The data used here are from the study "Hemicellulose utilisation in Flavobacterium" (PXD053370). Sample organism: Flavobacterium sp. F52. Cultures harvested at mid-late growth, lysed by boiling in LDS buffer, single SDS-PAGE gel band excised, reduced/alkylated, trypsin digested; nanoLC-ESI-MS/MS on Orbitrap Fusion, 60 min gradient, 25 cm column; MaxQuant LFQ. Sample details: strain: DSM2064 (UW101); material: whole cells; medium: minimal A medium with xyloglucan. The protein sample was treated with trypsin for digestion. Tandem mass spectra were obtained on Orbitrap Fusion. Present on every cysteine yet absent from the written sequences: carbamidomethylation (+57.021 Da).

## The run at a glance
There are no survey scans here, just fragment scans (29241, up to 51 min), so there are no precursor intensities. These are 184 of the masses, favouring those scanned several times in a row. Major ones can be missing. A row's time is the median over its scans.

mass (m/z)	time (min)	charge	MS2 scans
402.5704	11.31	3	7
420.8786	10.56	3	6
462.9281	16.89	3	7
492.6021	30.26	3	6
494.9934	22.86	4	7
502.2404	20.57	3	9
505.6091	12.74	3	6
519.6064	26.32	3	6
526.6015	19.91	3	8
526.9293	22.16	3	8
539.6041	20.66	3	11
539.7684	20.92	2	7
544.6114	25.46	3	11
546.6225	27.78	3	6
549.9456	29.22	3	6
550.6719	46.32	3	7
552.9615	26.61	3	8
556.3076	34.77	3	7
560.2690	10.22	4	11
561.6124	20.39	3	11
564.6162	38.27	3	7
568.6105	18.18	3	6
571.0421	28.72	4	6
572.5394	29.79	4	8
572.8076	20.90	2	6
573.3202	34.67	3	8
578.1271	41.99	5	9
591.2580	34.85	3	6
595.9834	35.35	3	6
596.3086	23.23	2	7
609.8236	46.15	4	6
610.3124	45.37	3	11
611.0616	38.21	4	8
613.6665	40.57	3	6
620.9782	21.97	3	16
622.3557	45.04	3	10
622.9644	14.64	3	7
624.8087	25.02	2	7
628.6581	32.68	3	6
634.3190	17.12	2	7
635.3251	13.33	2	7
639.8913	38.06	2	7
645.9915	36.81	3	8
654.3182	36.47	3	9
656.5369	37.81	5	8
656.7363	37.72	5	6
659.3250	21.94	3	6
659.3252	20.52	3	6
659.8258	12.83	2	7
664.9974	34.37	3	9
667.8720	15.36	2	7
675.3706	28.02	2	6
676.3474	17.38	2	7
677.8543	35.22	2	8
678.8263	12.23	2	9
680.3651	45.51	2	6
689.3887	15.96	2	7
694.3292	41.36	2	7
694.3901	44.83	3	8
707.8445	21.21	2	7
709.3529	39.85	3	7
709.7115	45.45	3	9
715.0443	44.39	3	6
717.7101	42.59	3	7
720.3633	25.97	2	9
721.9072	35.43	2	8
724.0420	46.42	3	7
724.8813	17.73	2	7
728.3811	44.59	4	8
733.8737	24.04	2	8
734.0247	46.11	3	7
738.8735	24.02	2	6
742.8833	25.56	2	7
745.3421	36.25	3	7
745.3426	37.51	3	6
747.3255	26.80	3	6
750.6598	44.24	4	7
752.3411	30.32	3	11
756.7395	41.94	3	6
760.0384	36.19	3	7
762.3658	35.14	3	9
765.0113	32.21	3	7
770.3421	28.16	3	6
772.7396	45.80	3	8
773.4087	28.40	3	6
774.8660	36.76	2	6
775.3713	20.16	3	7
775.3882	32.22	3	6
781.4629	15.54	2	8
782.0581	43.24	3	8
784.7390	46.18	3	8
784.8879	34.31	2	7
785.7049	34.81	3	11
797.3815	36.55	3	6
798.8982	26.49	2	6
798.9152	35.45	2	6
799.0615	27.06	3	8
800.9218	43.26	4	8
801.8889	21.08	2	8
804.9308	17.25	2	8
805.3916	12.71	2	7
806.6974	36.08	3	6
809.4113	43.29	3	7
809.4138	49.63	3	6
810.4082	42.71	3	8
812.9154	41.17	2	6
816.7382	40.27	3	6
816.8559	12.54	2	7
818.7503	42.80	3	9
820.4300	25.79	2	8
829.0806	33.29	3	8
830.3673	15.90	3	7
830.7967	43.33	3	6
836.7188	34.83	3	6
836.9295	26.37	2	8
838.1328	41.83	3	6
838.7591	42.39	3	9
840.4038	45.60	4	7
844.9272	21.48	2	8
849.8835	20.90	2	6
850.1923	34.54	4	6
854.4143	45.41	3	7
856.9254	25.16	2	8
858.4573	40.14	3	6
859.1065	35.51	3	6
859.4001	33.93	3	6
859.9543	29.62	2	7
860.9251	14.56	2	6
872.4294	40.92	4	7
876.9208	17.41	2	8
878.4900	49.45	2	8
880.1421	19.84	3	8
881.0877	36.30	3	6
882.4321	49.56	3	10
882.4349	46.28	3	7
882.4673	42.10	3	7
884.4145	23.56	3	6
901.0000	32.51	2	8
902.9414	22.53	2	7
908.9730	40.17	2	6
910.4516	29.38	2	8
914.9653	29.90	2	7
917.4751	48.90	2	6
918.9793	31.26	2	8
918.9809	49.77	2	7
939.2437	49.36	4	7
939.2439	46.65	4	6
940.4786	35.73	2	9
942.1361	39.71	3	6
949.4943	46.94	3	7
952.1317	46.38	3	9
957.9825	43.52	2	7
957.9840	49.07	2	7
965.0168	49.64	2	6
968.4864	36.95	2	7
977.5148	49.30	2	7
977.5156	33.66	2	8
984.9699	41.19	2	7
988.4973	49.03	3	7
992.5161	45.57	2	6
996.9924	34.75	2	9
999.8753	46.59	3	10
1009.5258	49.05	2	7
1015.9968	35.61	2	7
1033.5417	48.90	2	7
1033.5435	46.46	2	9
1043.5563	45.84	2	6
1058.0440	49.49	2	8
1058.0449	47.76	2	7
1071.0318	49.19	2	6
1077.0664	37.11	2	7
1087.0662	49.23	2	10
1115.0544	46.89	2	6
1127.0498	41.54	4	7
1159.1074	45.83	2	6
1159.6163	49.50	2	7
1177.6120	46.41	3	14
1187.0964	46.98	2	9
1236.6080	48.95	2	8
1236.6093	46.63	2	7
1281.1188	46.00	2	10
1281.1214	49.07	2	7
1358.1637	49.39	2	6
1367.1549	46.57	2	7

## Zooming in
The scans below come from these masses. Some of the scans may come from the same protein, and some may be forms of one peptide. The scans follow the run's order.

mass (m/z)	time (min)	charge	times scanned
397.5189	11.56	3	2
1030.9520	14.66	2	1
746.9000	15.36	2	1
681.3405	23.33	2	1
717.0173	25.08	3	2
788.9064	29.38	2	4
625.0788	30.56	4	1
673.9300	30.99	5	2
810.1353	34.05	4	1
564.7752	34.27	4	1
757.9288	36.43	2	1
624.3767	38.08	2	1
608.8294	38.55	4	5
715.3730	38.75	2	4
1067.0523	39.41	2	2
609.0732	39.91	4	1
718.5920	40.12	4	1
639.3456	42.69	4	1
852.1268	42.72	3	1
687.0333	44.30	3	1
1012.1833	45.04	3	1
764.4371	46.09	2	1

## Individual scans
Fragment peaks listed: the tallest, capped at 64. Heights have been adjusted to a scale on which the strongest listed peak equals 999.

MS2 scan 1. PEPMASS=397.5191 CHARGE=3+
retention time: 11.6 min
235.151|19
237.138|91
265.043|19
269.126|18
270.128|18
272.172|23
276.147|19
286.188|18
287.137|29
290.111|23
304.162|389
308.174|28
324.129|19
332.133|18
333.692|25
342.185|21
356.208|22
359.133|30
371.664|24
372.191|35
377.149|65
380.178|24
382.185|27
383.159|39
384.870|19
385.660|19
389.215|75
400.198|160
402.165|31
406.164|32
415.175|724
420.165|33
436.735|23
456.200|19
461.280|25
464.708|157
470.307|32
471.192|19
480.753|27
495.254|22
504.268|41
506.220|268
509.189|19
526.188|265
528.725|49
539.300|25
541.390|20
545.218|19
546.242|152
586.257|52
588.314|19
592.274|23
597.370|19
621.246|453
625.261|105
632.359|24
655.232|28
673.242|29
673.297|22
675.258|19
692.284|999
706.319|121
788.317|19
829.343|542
Candidate: VYVHADSDER
Certainty: 99%
Annotation: y2+ at 304.16 | y4+ at 506.22 | y5+ at 621.25 | y6+ at 692.28 | y7+ at 829.34 | y7++ at 415.18 | y8++ at 464.71 | y9++ at 546.24 | y2-NH3+ at 287.14 | y3-NH3+ at 402.17 | y6-NH3+ at 675.26 | y8-NH3++ at 456.20 | int(VHA) at 308.17 | int(HAD) at 324.13 | int(YVH) at 400.20

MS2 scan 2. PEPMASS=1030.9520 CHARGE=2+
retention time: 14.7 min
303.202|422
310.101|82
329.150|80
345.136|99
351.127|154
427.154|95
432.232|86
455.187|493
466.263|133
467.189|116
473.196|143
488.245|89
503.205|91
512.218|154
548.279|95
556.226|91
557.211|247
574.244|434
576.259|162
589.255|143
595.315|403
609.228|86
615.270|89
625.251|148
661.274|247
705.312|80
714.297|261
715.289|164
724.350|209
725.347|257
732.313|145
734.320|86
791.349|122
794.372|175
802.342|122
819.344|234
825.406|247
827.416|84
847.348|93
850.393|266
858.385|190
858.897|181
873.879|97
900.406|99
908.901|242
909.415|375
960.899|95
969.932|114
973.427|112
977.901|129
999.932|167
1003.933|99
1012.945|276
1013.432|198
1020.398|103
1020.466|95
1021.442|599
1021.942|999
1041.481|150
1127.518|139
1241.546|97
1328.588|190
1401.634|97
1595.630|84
Candidate: NETQTSASNSSQTEEYVGK picked at isotope +1
Certainty: 90%
Annotation: y3+ at 303.20 | y4+ at 466.26 | y6+ at 724.35 | y7+ at 825.41 | y10+ at 1127.52 | y11+ at 1241.55 | y12+ at 1328.59 | y16++ at 858.39 | y17++ at 908.90 | y18++ at 973.43 | b3+ at 345.14 | b4+ at 473.20 | b5+ at 574.24 | b6+ at 661.27 | b7+ at 732.31 | b8+ at 819.34 | y17-NH3++ at 900.41 | b4-H2O+ at 455.19 | b5-H2O+ at 556.23 | b5-NH3+ at 557.21 | b7-H2O+ at 714.30 | b7-NH3+ at 715.29 | a8+ at 791.35 | prec-H2O++ at 1021.44 | prec-NH3++ at 1021.94 | y6+ isotope at 725.35

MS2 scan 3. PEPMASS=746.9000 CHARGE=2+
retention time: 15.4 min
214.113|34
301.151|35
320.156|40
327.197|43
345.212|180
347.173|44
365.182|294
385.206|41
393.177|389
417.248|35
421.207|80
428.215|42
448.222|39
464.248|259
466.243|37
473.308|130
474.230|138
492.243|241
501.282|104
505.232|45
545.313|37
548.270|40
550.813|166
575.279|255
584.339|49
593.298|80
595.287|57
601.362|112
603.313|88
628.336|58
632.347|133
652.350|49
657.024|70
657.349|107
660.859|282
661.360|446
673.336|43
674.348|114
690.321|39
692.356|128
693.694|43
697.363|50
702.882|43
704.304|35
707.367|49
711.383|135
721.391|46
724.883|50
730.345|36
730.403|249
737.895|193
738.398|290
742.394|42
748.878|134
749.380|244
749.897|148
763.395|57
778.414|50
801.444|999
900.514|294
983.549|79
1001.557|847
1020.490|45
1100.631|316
Candidate: ATGYVTVAEQKPTK
Certainty: 99%
From: Serine/threonine-protein kinase pkn1 (pkn1_1, A0AAC9CYW9, Flavobacterium anhuiense)
Annotation: y3+ at 345.21 | y4+ at 473.31 | y5+ at 601.36 | y6+ at 730.40 | y7+ at 801.44 | y8+ at 900.51 | y9+ at 1001.56 | y9++ at 501.28 | y10+ at 1100.63 | y10++ at 550.81 | y11++ at 632.35 | y12++ at 660.86 | y13++ at 711.38 | b4+ at 393.18 | b5+ at 492.24 | b6+ at 593.30 | b7+ at 692.36 | b8+ at 763.40 | b10+ at 1020.49 | y3-H2O+ at 327.20 | y5-NH3+ at 584.34 | y9-H2O+ at 983.55 | y12-NH3++ at 652.35 | y13-NH3++ at 702.88 | b5-H2O+ at 474.23 | b6-H2O+ at 575.28 | b7-H2O+ at 674.35 | a4+ at 365.18 | a5+ at 464.25 | prec-H2O++ at 737.90 | prec-NH3++ at 738.40 | int(TGYV) at 421.21 | int(VAEQ) at 428.22 | y12++ isotope at 661.36

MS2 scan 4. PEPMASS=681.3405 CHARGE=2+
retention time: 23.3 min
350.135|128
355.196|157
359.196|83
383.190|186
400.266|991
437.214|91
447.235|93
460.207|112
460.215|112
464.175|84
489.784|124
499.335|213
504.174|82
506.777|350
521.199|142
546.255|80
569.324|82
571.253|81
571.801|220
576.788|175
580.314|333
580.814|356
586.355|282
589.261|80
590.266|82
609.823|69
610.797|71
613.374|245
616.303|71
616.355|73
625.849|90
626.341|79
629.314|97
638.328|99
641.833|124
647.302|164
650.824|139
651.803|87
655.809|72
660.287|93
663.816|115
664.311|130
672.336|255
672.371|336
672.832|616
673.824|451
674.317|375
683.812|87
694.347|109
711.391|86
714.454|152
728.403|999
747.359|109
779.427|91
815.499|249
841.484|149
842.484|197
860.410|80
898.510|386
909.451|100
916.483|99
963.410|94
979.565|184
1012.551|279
Candidate: SDFNGIDNVPKR
Certainty: 99%
Annotation: y3+ at 400.27 | y4+ at 499.34 | y5+ at 613.37 | y6+ at 728.40 | y7+ at 841.48 | y8+ at 898.51 | y9+ at 1012.55 | y9++ at 506.78 | y10++ at 580.31 | b3+ at 350.14 | b4+ at 464.18 | b5+ at 521.20 | y10-NH3++ at 571.80 | y11-NH3++ at 629.31 | b5-NH3+ at 504.17 | prec-H2O++ at 672.34 | prec-NH3++ at 672.83 | y10++ isotope at 580.81

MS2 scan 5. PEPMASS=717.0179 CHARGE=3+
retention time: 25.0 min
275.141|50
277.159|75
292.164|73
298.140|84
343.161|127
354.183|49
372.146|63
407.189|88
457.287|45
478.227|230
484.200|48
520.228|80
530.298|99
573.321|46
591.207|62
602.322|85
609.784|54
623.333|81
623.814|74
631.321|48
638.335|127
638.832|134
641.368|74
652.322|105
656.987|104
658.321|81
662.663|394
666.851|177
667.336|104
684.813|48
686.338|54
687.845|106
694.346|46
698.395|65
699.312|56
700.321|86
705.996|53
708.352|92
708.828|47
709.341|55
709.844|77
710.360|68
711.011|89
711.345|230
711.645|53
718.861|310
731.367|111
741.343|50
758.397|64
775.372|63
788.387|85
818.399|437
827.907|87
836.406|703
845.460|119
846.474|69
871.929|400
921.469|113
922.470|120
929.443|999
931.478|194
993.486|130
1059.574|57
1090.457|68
Candidate: YKDAPAEEGEKLSEEALNR
Certainty: 99%
Annotation: y5+ at 602.32 | y6+ at 731.37 | y7+ at 818.40 | y8+ at 931.48 | y9+ at 1059.57 | y9++ at 530.30 | y11++ at 623.33 | y12++ at 687.85 | y15++ at 836.41 | y16++ at 871.93 | y17++ at 929.44 | y18++ at 993.49 | y18+++ at 662.66 | b2+ at 292.16 | b3+ at 407.19 | b4+ at 478.23 | b7+ at 775.37 | b10+ at 1090.46 | b11++ at 609.78 | b13++ at 709.84 | y15-NH3++ at 827.91 | b2-NH3+ at 275.14 | prec-H2O+++ at 711.01 | prec-NH3+++ at 711.35 | int(PAE) at 298.14 | int(PAEEG) at 484.20

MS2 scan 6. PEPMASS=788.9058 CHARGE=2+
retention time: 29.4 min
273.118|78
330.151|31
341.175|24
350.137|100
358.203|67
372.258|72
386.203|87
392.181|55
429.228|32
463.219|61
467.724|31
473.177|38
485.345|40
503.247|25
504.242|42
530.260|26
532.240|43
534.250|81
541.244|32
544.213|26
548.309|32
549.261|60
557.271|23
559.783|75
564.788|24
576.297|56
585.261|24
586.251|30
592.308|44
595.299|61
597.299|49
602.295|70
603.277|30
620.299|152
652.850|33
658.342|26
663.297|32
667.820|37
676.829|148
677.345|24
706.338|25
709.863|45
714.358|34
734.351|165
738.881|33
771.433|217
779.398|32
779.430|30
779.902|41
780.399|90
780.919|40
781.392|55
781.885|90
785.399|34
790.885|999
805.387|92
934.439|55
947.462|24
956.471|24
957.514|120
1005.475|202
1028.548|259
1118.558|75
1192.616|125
Candidate: TGNLYAWGNDLKPK
Certainty: 99%
From: Serine/threonine-protein kinase pkn1 (pkn1_1, A0AAC9CYW9, Flavobacterium anhuiense)
Annotation: y3+ at 372.26 | y4+ at 485.35 | y7+ at 771.43 | y8+ at 957.51 | y9+ at 1028.55 | y11++ at 652.85 | y12++ at 709.86 | b3+ at 273.12 | b4+ at 386.20 | b5+ at 549.26 | b6+ at 620.30 | b5-NH3+ at 532.24 | b6-H2O+ at 602.30 | b6-NH3+ at 603.28 | a6+ at 592.31 | prec-H2O++ at 779.90 | prec-NH3++ at 780.40 | int(WGND) at 473.18

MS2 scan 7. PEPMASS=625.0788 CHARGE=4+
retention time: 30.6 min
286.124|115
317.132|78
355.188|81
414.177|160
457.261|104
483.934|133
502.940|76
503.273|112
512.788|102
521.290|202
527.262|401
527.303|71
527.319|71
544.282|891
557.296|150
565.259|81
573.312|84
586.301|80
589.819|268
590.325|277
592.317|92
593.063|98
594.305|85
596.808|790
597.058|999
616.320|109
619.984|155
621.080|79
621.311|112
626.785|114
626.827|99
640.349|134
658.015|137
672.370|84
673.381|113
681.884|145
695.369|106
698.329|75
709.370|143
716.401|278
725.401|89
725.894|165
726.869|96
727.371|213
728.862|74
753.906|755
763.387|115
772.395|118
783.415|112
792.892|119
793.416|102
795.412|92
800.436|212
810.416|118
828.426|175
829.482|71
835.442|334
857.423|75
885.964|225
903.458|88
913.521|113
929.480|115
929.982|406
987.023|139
Candidate: IPMGQLSTYGSIAHQIQKPNASR
Certainty: 99%
From: AraC family transcriptional regulator, regulatory protein of adaptative response / methylated-DNA-[protein]-cysteine methyltransferase (SAMN02927916_0344, A0ABY0L5G3, Flavobacterium anhuiense)
Annotation: y5+ at 544.28 | y6+ at 672.37 | y7+ at 800.44 | y8+ at 913.52 | y8++ at 457.26 | y9++ at 521.29 | y10++ at 589.82 | y12++ at 681.88 | y13++ at 725.40 | y13+++ at 483.93 | y14++ at 753.91 | y14+++ at 502.94 | y15++ at 835.44 | y15+++ at 557.30 | y16++ at 885.96 | y17++ at 929.48 | y17+++ at 619.98 | y22+++ at 795.41 | y22++++ at 596.81 | b5+ at 527.26 | b6+ at 640.35 | b7+ at 727.37 | b8+ at 828.43 | b14++ at 728.86 | b15++ at 792.89 | y7-NH3+ at 783.42 | y13-H2O++ at 716.40 | b7-H2O+ at 709.37 | b8-H2O+ at 810.42 | int(PMGQ) at 414.18 | y14+++ isotope at 503.27 | y10++ isotope at 590.33 | y22++++ isotope at 597.06

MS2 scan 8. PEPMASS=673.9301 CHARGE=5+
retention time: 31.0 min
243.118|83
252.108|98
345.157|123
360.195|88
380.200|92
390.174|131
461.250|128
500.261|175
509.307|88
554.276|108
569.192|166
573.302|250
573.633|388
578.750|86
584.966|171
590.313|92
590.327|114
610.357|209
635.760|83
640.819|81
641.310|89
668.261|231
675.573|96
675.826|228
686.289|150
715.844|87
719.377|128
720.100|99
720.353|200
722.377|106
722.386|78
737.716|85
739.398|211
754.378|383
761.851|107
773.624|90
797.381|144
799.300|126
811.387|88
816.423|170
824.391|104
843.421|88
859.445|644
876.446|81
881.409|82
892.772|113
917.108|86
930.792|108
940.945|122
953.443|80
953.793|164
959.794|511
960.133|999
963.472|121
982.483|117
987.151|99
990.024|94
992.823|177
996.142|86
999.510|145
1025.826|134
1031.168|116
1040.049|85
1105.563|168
Candidate: FGANVSDNDHVMTFLPLHNKEPYETAYKK
Certainty: 90%
From: Xylulose kinase (xylB, A0AAC9D198, Flavobacterium anhuiense)
Annotation: y4+ at 509.31 | y5+ at 610.36 | y6+ at 739.40 | y8+ at 999.51 | y8++ at 500.26 | y12++ at 754.38 | y14++ at 859.45 | y14+++ at 573.30 | y17++ at 1040.05 | y18++ at 1105.56 | y23+++ at 930.79 | y24+++ at 959.79 | y25+++ at 992.82 | b4+ at 390.17 | b11++ at 578.75 | y6-NH3+ at 722.38 | y8-NH3+ at 982.48 | b12-NH3++ at 635.76 | b13-NH3++ at 686.29 | int(HNK) at 380.20 | int(PLHNKE) at 719.38 | y14+++ isotope at 573.63 | y24+++ isotope at 960.13

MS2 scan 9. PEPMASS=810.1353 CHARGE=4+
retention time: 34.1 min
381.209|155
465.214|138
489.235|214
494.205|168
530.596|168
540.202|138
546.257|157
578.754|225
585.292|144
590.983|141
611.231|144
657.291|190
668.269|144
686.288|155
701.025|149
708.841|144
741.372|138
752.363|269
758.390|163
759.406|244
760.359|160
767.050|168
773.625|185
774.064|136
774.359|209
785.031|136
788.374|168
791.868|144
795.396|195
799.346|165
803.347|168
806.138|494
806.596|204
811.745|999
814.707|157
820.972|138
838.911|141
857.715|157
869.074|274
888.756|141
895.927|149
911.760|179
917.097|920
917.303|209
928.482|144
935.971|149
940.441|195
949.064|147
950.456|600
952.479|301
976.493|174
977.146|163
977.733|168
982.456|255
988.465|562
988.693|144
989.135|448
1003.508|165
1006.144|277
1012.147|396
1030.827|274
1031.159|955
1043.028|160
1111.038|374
Compared with scan 8, the neutral mass is about 128.10 Da lighter. Shared peaks include scan 8's b11++. Moved by the same mass, divided by the ion's charge: scan 8's y4+ to 381.21 (y3+ here), y14++ to 795.40 (y13++ here), y14+++ to 530.60 (y13+++ here), y24+++ to 917.10 (y23+++ here).
Candidate: FGANVSDNDHVMTFLPLHNKEPYETAYK
Certainty: 90%
From: Xylulose kinase (xylB, A0AAC9D198, Flavobacterium anhuiense)
Annotation: y3+ at 381.21 | y6+ at 774.36 | y13++ at 795.40 | y13+++ at 530.60 | y20+++ at 811.75 | y23+++ at 917.10 | y27+++ at 1030.83 | b5+ at 489.24 | b11++ at 578.75 | b27+++ at 1031.16 | y8-H2O+ at 982.46 | b13-NH3++ at 686.29 | b20-NH3++ at 1111.04

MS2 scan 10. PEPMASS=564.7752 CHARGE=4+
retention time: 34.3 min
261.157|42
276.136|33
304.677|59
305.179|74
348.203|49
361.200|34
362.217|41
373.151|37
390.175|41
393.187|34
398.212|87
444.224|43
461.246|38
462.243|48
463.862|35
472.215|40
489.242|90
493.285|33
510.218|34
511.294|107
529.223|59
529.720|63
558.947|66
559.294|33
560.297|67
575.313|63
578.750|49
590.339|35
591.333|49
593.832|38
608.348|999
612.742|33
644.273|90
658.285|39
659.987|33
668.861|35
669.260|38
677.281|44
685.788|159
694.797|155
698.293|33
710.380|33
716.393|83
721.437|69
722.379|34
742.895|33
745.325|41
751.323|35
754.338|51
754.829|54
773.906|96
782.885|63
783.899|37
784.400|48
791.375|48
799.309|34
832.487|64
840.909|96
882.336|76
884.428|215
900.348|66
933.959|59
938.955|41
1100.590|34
Compared with scan 9, the neutral mass is about 981.44 Da lighter. The peaks in common include scan 9's b5+ and b11++. Shifted by that mass, divided by the ion's charge: that scan's y13++ to 304.68 (y5++ here).
Candidate: FGANVSDNDHVMTFLPLHNK
Certainty: 99%
From: Xylulose kinase (xylB, A0AAC9D198, Flavobacterium anhuiense)
Annotation: y2+ at 261.16 | y3+ at 398.21 | y4+ at 511.29 | y5+ at 608.35 | y5++ at 304.68 | y6+ at 721.44 | y9+ at 1100.59 | y11++ at 668.86 | y14++ at 840.91 | y15++ at 884.43 | y16++ at 933.96 | b3+ at 276.14 | b4+ at 390.18 | b5+ at 489.24 | b10++ at 529.22 | b11++ at 578.75 | b12++ at 644.27 | b13++ at 694.80 | y4-H2O+ at 493.29 | y5-NH3+ at 591.33 | b4-NH3+ at 373.15 | b5-NH3+ at 472.22 | b13-H2O++ at 685.79 | a5+ at 461.25 | int(PLH) at 348.20 | int(PLHN) at 462.24 | b10++ isotope at 529.72

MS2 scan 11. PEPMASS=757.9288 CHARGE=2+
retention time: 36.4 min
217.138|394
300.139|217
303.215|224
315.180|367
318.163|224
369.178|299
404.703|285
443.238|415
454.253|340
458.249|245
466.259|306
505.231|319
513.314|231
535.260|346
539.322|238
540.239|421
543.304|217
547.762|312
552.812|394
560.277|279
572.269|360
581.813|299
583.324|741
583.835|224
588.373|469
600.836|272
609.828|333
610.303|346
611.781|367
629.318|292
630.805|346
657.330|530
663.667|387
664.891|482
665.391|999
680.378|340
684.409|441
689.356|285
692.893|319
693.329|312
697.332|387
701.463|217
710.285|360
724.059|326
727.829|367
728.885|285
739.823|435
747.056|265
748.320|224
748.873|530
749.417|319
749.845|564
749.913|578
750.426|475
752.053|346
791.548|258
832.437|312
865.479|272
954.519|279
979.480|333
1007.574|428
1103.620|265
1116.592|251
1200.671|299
Candidate: WKQELELILTNK
Certainty: 90%
From: Xylulose kinase (xylB, A0AAC9D198, Flavobacterium anhuiense)
Annotation: y5+ at 588.37 | y6+ at 701.46 | y10+ at 1200.67 | y10++ at 600.84 | y11++ at 664.89 | b2+ at 315.18 | b3+ at 443.24 | b4+ at 572.27 | prec-NH3++ at 749.42 | prec-NH3++ isotope at 749.91

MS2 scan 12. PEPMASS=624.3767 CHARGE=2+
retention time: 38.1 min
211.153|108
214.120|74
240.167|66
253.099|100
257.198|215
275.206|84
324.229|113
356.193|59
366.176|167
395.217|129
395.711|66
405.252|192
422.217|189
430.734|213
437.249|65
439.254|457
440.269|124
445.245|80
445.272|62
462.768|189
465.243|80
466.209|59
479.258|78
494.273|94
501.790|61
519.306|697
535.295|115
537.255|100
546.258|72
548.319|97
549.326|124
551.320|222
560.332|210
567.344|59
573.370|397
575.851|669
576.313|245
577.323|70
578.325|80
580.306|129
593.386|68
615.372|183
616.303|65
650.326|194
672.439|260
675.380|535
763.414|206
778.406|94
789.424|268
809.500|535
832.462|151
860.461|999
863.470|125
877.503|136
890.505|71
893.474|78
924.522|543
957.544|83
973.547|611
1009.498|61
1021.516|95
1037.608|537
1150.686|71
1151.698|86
Candidate: PLLDHVNAIKK
Certainty: 99%
Annotation: y2+ at 275.21 | y5+ at 573.37 | y6+ at 672.44 | y7+ at 809.50 | y7++ at 405.25 | y8+ at 924.52 | y8++ at 462.77 | y9+ at 1037.61 | y9++ at 519.31 | y10+ at 1150.69 | y10++ at 575.85 | b3+ at 324.23 | b4+ at 439.25 | b5+ at 576.31 | b6+ at 675.38 | b7+ at 789.42 | b7++ at 395.22 | b8+ at 860.46 | b8++ at 430.73 | b9+ at 973.55 | b10++ at 551.32 | y2-H2O+ at 257.20 | y10-NH3++ at 567.34 | b8-NH3++ at 422.22 | a5+ at 548.32 | a8+ at 832.46 | prec-H2O++ at 615.37 | int(VN) at 214.12 | int(LDH) at 366.18 | int(LDHV) at 465.24 | int(LLDH) at 479.26 | y10+ isotope at 1151.70

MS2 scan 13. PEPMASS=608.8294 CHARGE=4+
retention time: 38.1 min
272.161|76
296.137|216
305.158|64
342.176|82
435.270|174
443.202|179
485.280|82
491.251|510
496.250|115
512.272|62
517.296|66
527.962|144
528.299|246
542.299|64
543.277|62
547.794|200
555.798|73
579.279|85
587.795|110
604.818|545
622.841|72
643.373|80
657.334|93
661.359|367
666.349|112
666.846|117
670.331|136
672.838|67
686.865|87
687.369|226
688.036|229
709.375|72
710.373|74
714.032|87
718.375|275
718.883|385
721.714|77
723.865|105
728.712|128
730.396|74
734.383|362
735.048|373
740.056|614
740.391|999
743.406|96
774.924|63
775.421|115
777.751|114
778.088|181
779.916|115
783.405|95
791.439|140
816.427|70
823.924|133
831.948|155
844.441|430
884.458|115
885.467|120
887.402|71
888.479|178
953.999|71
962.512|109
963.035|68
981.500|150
Candidate: TIGTHFLNLNLNIHNSAHLFR
Certainty: 99%
From: Xylulose kinase (xylB, A0AAC9D198, Flavobacterium anhuiense)
Annotation: y3+ at 435.27 | y5+ at 643.37 | y6+ at 730.40 | y7+ at 844.44 | y8+ at 981.50 | y8++ at 491.25 | y9++ at 547.79 | y10++ at 604.82 | y11++ at 661.36 | y12++ at 718.38 | y13++ at 774.92 | y14++ at 831.95 | y15++ at 888.48 | y17+++ at 687.37 | y19+++ at 740.06 | y20+++ at 777.75 | b3+ at 272.16 | b6+ at 657.33 | b8+ at 884.46 | y2-NH3+ at 305.16 | y12-H2O++ at 709.38 | int(GTH) at 296.14 | int(NLN) at 342.18 | int(GTHF) at 443.20 | y12++ isotope at 718.88 | y19+++ isotope at 740.39 | y13++ isotope at 775.42 | y20+++ isotope at 778.09 | b8+ isotope at 885.47

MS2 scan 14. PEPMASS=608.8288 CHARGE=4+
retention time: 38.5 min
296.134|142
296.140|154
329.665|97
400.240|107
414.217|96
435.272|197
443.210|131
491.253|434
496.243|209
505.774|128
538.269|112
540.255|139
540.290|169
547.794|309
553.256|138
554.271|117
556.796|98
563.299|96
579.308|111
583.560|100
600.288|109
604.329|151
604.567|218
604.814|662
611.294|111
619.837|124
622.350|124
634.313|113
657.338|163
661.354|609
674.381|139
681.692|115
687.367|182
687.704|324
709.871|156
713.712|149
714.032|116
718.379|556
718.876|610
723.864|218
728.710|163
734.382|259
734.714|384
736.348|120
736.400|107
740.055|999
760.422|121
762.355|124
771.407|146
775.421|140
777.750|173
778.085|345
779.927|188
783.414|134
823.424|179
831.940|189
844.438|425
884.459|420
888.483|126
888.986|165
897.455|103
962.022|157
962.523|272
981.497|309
The same precursor as scan 13 and at about the same time. The peaks in common include that scan's y10++, y11++, y12++, y14++, y15++, y17+++, y19+++ and y20+++.
Candidate: TIGTHFLNLNLNIHNSAHLFR
Certainty: 99%
From: Xylulose kinase (xylB, A0AAC9D198, Flavobacterium anhuiense)
Annotation: y3+ at 435.27 | y7+ at 844.44 | y8+ at 981.50 | y8++ at 491.25 | y9++ at 547.79 | y10++ at 604.81 | y11++ at 661.35 | y12++ at 718.38 | y14++ at 831.94 | y15++ at 888.48 | y16++ at 962.02 | y17+++ at 687.37 | y19+++ at 740.06 | y20+++ at 777.75 | y20++++ at 583.56 | b6+ at 657.34 | b8+ at 884.46 | y12-NH3++ at 709.87 | y14-NH3++ at 823.42 | prec-H2O++++ at 604.33 | prec-NH3++++ at 604.57 | int(GTH) at 296.13 | y17+++ isotope at 687.70 | y12++ isotope at 718.88 | y20+++ isotope at 778.09 | y15++ isotope at 888.99 | y16++ isotope at 962.52

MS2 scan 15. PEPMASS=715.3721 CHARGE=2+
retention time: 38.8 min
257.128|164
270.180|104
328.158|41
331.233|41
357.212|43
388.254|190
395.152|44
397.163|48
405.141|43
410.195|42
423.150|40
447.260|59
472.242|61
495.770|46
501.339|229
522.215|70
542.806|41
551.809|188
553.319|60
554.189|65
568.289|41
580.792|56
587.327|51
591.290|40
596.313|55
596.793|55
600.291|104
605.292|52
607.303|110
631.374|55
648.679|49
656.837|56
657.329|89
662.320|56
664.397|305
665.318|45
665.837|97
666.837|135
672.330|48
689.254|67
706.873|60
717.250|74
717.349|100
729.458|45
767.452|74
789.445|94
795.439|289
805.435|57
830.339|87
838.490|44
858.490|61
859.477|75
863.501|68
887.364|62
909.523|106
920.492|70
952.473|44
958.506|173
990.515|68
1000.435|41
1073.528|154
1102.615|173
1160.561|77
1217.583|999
Candidate: VIGSDYMYLGLAK
Certainty: 99%
Annotation: y3+ at 331.23 | y4+ at 388.25 | y5+ at 501.34 | y6+ at 664.40 | y7+ at 795.44 | y8+ at 958.51 | y9+ at 1073.53 | y10+ at 1160.56 | y11+ at 1217.58 | y12++ at 665.84 | b3+ at 270.18 | b4+ at 357.21 | b5+ at 472.24 | y11-H2O++ at 600.29 | y12-H2O++ at 656.84 | y12-NH3++ at 657.33 | int(GSDY) at 423.15 | int(YLGL) at 447.26

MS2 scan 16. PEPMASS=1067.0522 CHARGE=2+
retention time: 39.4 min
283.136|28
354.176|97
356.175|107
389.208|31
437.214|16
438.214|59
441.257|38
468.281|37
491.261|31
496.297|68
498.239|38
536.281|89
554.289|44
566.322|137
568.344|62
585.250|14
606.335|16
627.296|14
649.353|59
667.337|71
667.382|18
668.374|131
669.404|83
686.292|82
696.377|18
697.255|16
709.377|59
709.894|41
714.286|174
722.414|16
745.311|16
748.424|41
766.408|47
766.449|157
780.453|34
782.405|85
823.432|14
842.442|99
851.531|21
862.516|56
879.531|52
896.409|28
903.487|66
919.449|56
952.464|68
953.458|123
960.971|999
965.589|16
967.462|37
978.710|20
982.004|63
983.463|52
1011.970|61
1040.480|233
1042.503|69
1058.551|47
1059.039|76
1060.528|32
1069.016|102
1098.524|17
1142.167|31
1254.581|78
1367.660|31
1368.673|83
Candidate: IVPNAATVLDVGCGAGNYTLK
Certainty: 90%
Annotation: y7+ at 766.41 | y8+ at 823.43 | y9+ at 983.46 | y10+ at 1040.48 | y12+ at 1254.58 | y13+ at 1367.66 | y19++ at 960.97 | b6+ at 566.32 | b7+ at 667.38 | b8+ at 766.45 | b9+ at 879.53 | y19-NH3++ at 952.46 | b8-H2O+ at 748.42 | b9-NH3+ at 862.52 | a9+ at 851.53 | prec-NH3++ at 1058.55 | int(PNAA) at 354.18

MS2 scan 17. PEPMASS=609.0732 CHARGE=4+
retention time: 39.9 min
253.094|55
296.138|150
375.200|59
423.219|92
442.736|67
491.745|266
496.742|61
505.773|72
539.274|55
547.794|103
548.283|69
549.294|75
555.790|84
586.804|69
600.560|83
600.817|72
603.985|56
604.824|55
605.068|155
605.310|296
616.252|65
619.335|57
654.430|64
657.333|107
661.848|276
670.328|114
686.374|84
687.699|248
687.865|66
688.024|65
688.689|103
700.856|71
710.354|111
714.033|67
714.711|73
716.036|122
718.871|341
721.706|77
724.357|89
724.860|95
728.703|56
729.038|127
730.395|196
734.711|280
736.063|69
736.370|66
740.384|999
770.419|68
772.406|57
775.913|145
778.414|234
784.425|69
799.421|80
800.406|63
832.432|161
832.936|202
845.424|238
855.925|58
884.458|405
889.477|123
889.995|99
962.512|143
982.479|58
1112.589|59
Compared with scan 13, this peptide measures about 0.98 Da heavier. The peaks in common include scan 13's b6+, b8+ and y6+. Moved by the same mass, divided by the ion's charge: scan 13's y7+ to 845.42, y8+ to 982.48, y8++ to 491.75, y9++ to 548.28, y10++ to 605.31.
Candidate: TIGTHFLNLNLNIHN[+0.9840]SAHLFR
Certainty: 99%
From: Xylulose kinase (xylB, A0AAC9D198, Flavobacterium anhuiense)
Annotation: y6+ at 730.40 | y7+ at 845.42 | y7++ at 423.22 | y8+ at 982.48 | y8++ at 491.75 | y9++ at 548.28 | y10++ at 605.31 | y11++ at 661.85 | y12++ at 718.87 | y14++ at 832.43 | y16++ at 962.51 | y17+++ at 687.70 | y19+++ at 740.38 | b6+ at 657.33 | b7+ at 770.42 | b8+ at 884.46 | b8++ at 442.74 | y9-H2O++ at 539.27 | y12-NH3++ at 710.35 | prec-NH3++++ at 604.82 | int(HN[+0.9840]) at 253.09 | int(FLN) at 375.20 | y14++ isotope at 832.94

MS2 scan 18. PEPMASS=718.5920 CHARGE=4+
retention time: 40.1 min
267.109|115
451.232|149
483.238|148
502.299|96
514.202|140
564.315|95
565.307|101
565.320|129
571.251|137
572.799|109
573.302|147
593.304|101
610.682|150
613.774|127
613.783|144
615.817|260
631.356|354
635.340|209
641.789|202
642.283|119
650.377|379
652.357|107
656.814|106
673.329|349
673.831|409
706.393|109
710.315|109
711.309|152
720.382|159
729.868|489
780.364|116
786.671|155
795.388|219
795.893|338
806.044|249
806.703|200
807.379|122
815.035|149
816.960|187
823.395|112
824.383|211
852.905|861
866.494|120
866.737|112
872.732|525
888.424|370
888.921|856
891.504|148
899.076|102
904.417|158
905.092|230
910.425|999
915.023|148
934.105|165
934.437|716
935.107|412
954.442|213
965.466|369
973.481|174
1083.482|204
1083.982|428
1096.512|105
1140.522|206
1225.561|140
Candidate: AAIAEHLSGDMADMLDSHDFIYAHIK
Certainty: 99%
Annotation: y5+ at 631.36 | y7+ at 891.50 | y10++ at 615.82 | y11++ at 673.33 | y12++ at 729.87 | y13++ at 795.39 | y14++ at 852.91 | y15++ at 888.42 | y19++ at 1083.48 | y21+++ at 806.04 | y23+++ at 872.73 | y24+++ at 910.43 | y25+++ at 934.11 | b6+ at 593.30 | b7+ at 706.39 | b10+ at 965.47 | b10++ at 483.24 | b11+ at 1096.51 | b13++ at 641.79 | a6+ at 565.31 | int(EH) at 267.11 | int(IAEH) at 451.23 | y11++ isotope at 673.83 | y13++ isotope at 795.89 | y19++ isotope at 1083.98

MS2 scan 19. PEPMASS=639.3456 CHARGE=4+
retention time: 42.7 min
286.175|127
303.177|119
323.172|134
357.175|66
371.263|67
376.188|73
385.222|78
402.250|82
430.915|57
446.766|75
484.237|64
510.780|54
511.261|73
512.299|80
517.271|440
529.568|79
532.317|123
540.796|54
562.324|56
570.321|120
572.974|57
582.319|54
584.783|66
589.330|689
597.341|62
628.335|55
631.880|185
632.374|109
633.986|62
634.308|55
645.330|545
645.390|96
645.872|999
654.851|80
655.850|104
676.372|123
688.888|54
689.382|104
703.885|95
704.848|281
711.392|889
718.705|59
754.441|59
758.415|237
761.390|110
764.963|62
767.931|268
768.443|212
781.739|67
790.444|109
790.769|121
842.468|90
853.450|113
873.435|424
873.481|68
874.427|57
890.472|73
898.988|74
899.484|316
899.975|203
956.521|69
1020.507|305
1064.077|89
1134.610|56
Candidate: KPKPEQLAGIDIMIFDLQDVGAR
Certainty: 99%
Annotation: y3+ at 303.18 | y4+ at 402.25 | y5+ at 517.27 | y6+ at 645.33 | y6++ at 323.17 | y7+ at 758.42 | y8+ at 873.44 | y9+ at 1020.51 | b8++ at 446.77 | b11++ at 589.33 | b12++ at 645.87 | b12+++ at 430.92 | b13++ at 711.39 | b14++ at 767.93 | b14+++ at 512.30 | b16++ at 898.99 | y4-NH3+ at 385.22 | b5-H2O+ at 562.32 | b16-NH3++ at 890.47 | int(DLQ) at 357.18 | int(IFD) at 376.19

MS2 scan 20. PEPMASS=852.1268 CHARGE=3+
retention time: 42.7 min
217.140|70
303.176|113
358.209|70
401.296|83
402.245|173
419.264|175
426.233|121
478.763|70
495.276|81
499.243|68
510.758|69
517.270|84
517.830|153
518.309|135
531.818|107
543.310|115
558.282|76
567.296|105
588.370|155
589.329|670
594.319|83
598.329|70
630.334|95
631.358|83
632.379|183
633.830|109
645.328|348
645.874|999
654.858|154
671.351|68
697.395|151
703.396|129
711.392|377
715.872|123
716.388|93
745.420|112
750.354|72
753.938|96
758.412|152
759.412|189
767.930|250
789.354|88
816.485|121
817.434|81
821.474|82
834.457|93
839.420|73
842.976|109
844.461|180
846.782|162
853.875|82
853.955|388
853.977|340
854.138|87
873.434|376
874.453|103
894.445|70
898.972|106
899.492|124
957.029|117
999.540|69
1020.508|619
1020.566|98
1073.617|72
The same neutral mass as scan 19, in a different charge state and at about the same time. The peaks in common include that scan's b16++, y3+, y4+, y5+, y6+, y7+, y8+ and y9+.
Candidate: KPKPEQLAGIDIMIFDLQDVGAR
Certainty: 99%
Annotation: y3+ at 303.18 | y4+ at 402.25 | y5+ at 517.27 | y6+ at 645.33 | y7+ at 758.41 | y8+ at 873.43 | y9+ at 1020.51 | y9++ at 510.76 | y10++ at 567.30 | b7+ at 821.47 | b10++ at 531.82 | b11++ at 589.33 | b12++ at 645.87 | b13++ at 711.39 | b14++ at 767.93 | b16++ at 898.97 | b14-NH3++ at 759.41

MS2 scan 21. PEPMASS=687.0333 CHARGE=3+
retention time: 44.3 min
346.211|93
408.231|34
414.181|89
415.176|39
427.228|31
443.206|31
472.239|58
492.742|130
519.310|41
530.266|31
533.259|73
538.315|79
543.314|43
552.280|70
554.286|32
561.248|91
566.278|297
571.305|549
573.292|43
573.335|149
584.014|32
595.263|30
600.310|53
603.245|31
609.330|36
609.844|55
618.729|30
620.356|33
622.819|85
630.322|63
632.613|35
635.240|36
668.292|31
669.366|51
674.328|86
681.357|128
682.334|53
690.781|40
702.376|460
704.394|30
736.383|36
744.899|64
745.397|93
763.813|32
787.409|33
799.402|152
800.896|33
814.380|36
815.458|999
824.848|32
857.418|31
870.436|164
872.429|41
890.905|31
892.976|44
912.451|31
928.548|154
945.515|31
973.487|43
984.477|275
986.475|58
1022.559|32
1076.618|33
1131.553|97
Candidate: KDDIVPMANFILENIAQK
Certainty: 99%
Annotation: y3+ at 346.21 | y5+ at 573.34 | y6+ at 702.38 | y7+ at 815.46 | y7++ at 408.23 | y8+ at 928.55 | y9++ at 538.32 | y13++ at 744.90 | b4+ at 472.24 | b5+ at 571.31 | b7+ at 799.40 | b8+ at 870.44 | b9+ at 984.48 | b9++ at 492.74 | b10+ at 1131.55 | b10++ at 566.28 | b11++ at 622.82 | b14++ at 800.90 | b16++ at 892.98 | y13-NH3++ at 736.38 | b5-NH3+ at 554.29 | a5+ at 543.31 | prec-NH3+++ at 681.36 | int(PMAN) at 414.18 | int(NIAQ) at 427.23 | int(PMANF) at 561.25 | int(PMANFI) at 674.33 | y13++ isotope at 745.40

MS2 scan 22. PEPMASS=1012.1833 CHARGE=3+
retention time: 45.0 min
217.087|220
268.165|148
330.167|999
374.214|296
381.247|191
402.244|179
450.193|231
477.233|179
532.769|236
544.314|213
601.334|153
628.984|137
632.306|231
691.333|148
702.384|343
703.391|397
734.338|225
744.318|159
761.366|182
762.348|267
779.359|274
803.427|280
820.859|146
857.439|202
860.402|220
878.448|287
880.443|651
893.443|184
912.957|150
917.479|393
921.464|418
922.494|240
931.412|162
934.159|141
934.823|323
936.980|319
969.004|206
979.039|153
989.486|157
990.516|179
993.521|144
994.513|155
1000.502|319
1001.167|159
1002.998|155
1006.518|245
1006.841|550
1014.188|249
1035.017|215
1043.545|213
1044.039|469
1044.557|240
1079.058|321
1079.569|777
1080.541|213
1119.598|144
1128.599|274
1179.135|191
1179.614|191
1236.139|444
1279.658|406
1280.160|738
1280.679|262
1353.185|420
Candidate: SEIFSNTVATLIGHEIEIYNTTGAVGAAR
Certainty: 99%
From: Xylulose kinase (xylB, A0AAC9D198, Flavobacterium anhuiense)
Annotation: y4+ at 374.21 | y6+ at 544.31 | y7+ at 601.33 | y8+ at 702.38 | y9+ at 803.43 | y10+ at 917.48 | y11+ at 1080.54 | y20++ at 1043.55 | y21++ at 1079.06 | y22++ at 1128.60 | y23++ at 1179.14 | y24++ at 1236.14 | y25++ at 1279.66 | y26++ at 1353.19 | b3+ at 330.17 | b4+ at 477.23 | b7+ at 779.36 | b17++ at 921.46 | y20-NH3++ at 1035.02 | y22-H2O++ at 1119.60 | b8-H2O+ at 860.40 | b17-NH3++ at 912.96 | b18-H2O++ at 969.00 | prec-NH3+++ at 1006.52 | int(FSNT) at 450.19 | y20++ isotope at 1044.04 | y21++ isotope at 1079.57 | y25++ isotope at 1280.16

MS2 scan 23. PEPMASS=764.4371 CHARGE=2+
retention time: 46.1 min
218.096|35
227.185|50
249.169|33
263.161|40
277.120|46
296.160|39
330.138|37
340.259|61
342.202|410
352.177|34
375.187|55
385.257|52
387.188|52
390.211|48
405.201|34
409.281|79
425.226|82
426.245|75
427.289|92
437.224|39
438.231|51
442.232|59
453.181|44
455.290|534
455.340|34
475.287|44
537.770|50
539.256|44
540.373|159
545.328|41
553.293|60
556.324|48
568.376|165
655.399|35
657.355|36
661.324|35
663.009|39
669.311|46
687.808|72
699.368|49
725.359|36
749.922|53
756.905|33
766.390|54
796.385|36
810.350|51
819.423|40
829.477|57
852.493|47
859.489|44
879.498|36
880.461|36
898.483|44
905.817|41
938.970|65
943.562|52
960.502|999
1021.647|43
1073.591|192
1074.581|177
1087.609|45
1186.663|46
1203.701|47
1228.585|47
Candidate: IDLLLPLMTLEEK
Certainty: 90%
From: beta-glucosidase (NU08_0122, A0A444W465, Flavobacterium anhuiense)
Annotation: y3+ at 405.20 | y8+ at 960.50 | y9+ at 1073.59 | y10+ at 1186.66 | b3+ at 342.20 | b4+ at 455.29 | b5+ at 568.38 | y3-H2O+ at 387.19 | a4+ at 427.29 | a5+ at 540.37 | int(LLL) at 340.26

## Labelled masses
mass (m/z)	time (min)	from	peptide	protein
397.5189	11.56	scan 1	VYVHADSDER	-
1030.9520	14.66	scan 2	NETQTSASNSSQTEEYVGK picked at isotope +1	-
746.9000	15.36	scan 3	ATGYVTVAEQKPTK	Serine/threonine-protein kinase pkn1 (A0AAC9CYW9)
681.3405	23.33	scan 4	SDFNGIDNVPKR	-
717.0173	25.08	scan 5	YKDAPAEEGEKLSEEALNR	-
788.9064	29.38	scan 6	TGNLYAWGNDLKPK	Serine/threonine-protein kinase pkn1 (A0AAC9CYW9)
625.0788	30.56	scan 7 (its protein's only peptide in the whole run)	IPMGQLSTYGSIAHQIQKPNASR	AraC family transcriptional regulator, regulatory protein of adaptative response / methylated-DNA-[protein]-cysteine methyltransferase (A0ABY0L5G3) (rests on one peptide)
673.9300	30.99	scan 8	FGANVSDNDHVMTFLPLHNKEPYETAYKK	xylB
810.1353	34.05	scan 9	FGANVSDNDHVMTFLPLHNKEPYETAYK	xylB
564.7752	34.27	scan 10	FGANVSDNDHVMTFLPLHNK	xylB
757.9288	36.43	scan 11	WKQELELILTNK	xylB
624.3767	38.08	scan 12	PLLDHVNAIKK	-
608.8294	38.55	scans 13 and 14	TIGTHFLNLNLNIHNSAHLFR	xylB
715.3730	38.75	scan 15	VIGSDYMYLGLAK	-
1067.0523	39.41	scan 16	IVPNAATVLDVGCGAGNYTLK	-
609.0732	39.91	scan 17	TIGTHFLNLNLNIHN[+0.9840]SAHLFR	xylB
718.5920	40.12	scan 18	AAIAEHLSGDMADMLDSHDFIYAHIK	-
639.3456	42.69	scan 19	KPKPEQLAGIDIMIFDLQDVGAR	-
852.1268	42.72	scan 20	KPKPEQLAGIDIMIFDLQDVGAR	-
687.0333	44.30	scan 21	KDDIVPMANFILENIAQK	-
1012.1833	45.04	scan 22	SEIFSNTVATLIGHEIEIYNTTGAVGAAR	xylB
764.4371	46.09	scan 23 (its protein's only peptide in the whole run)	IDLLLPLMTLEEK	beta-glucosidase (A0A444W465) (rests on one peptide)

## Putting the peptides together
- Scans 3 and 6: 2 peptides of Serine/threonine-protein kinase pkn1 (pkn1_1, A0AAC9CYW9, Flavobacterium anhuiense). These scans cover residues 124-137 and 231-244 of its 376 residues.
- Scans 8, 9, 10, 11, 13, 14, 17 and 22: 6 peptides of Xylulose kinase (xylB, A0AAC9D198, Flavobacterium anhuiense). These scans cover residues 356-376, 413-441 and 453-493 of its 493 residues.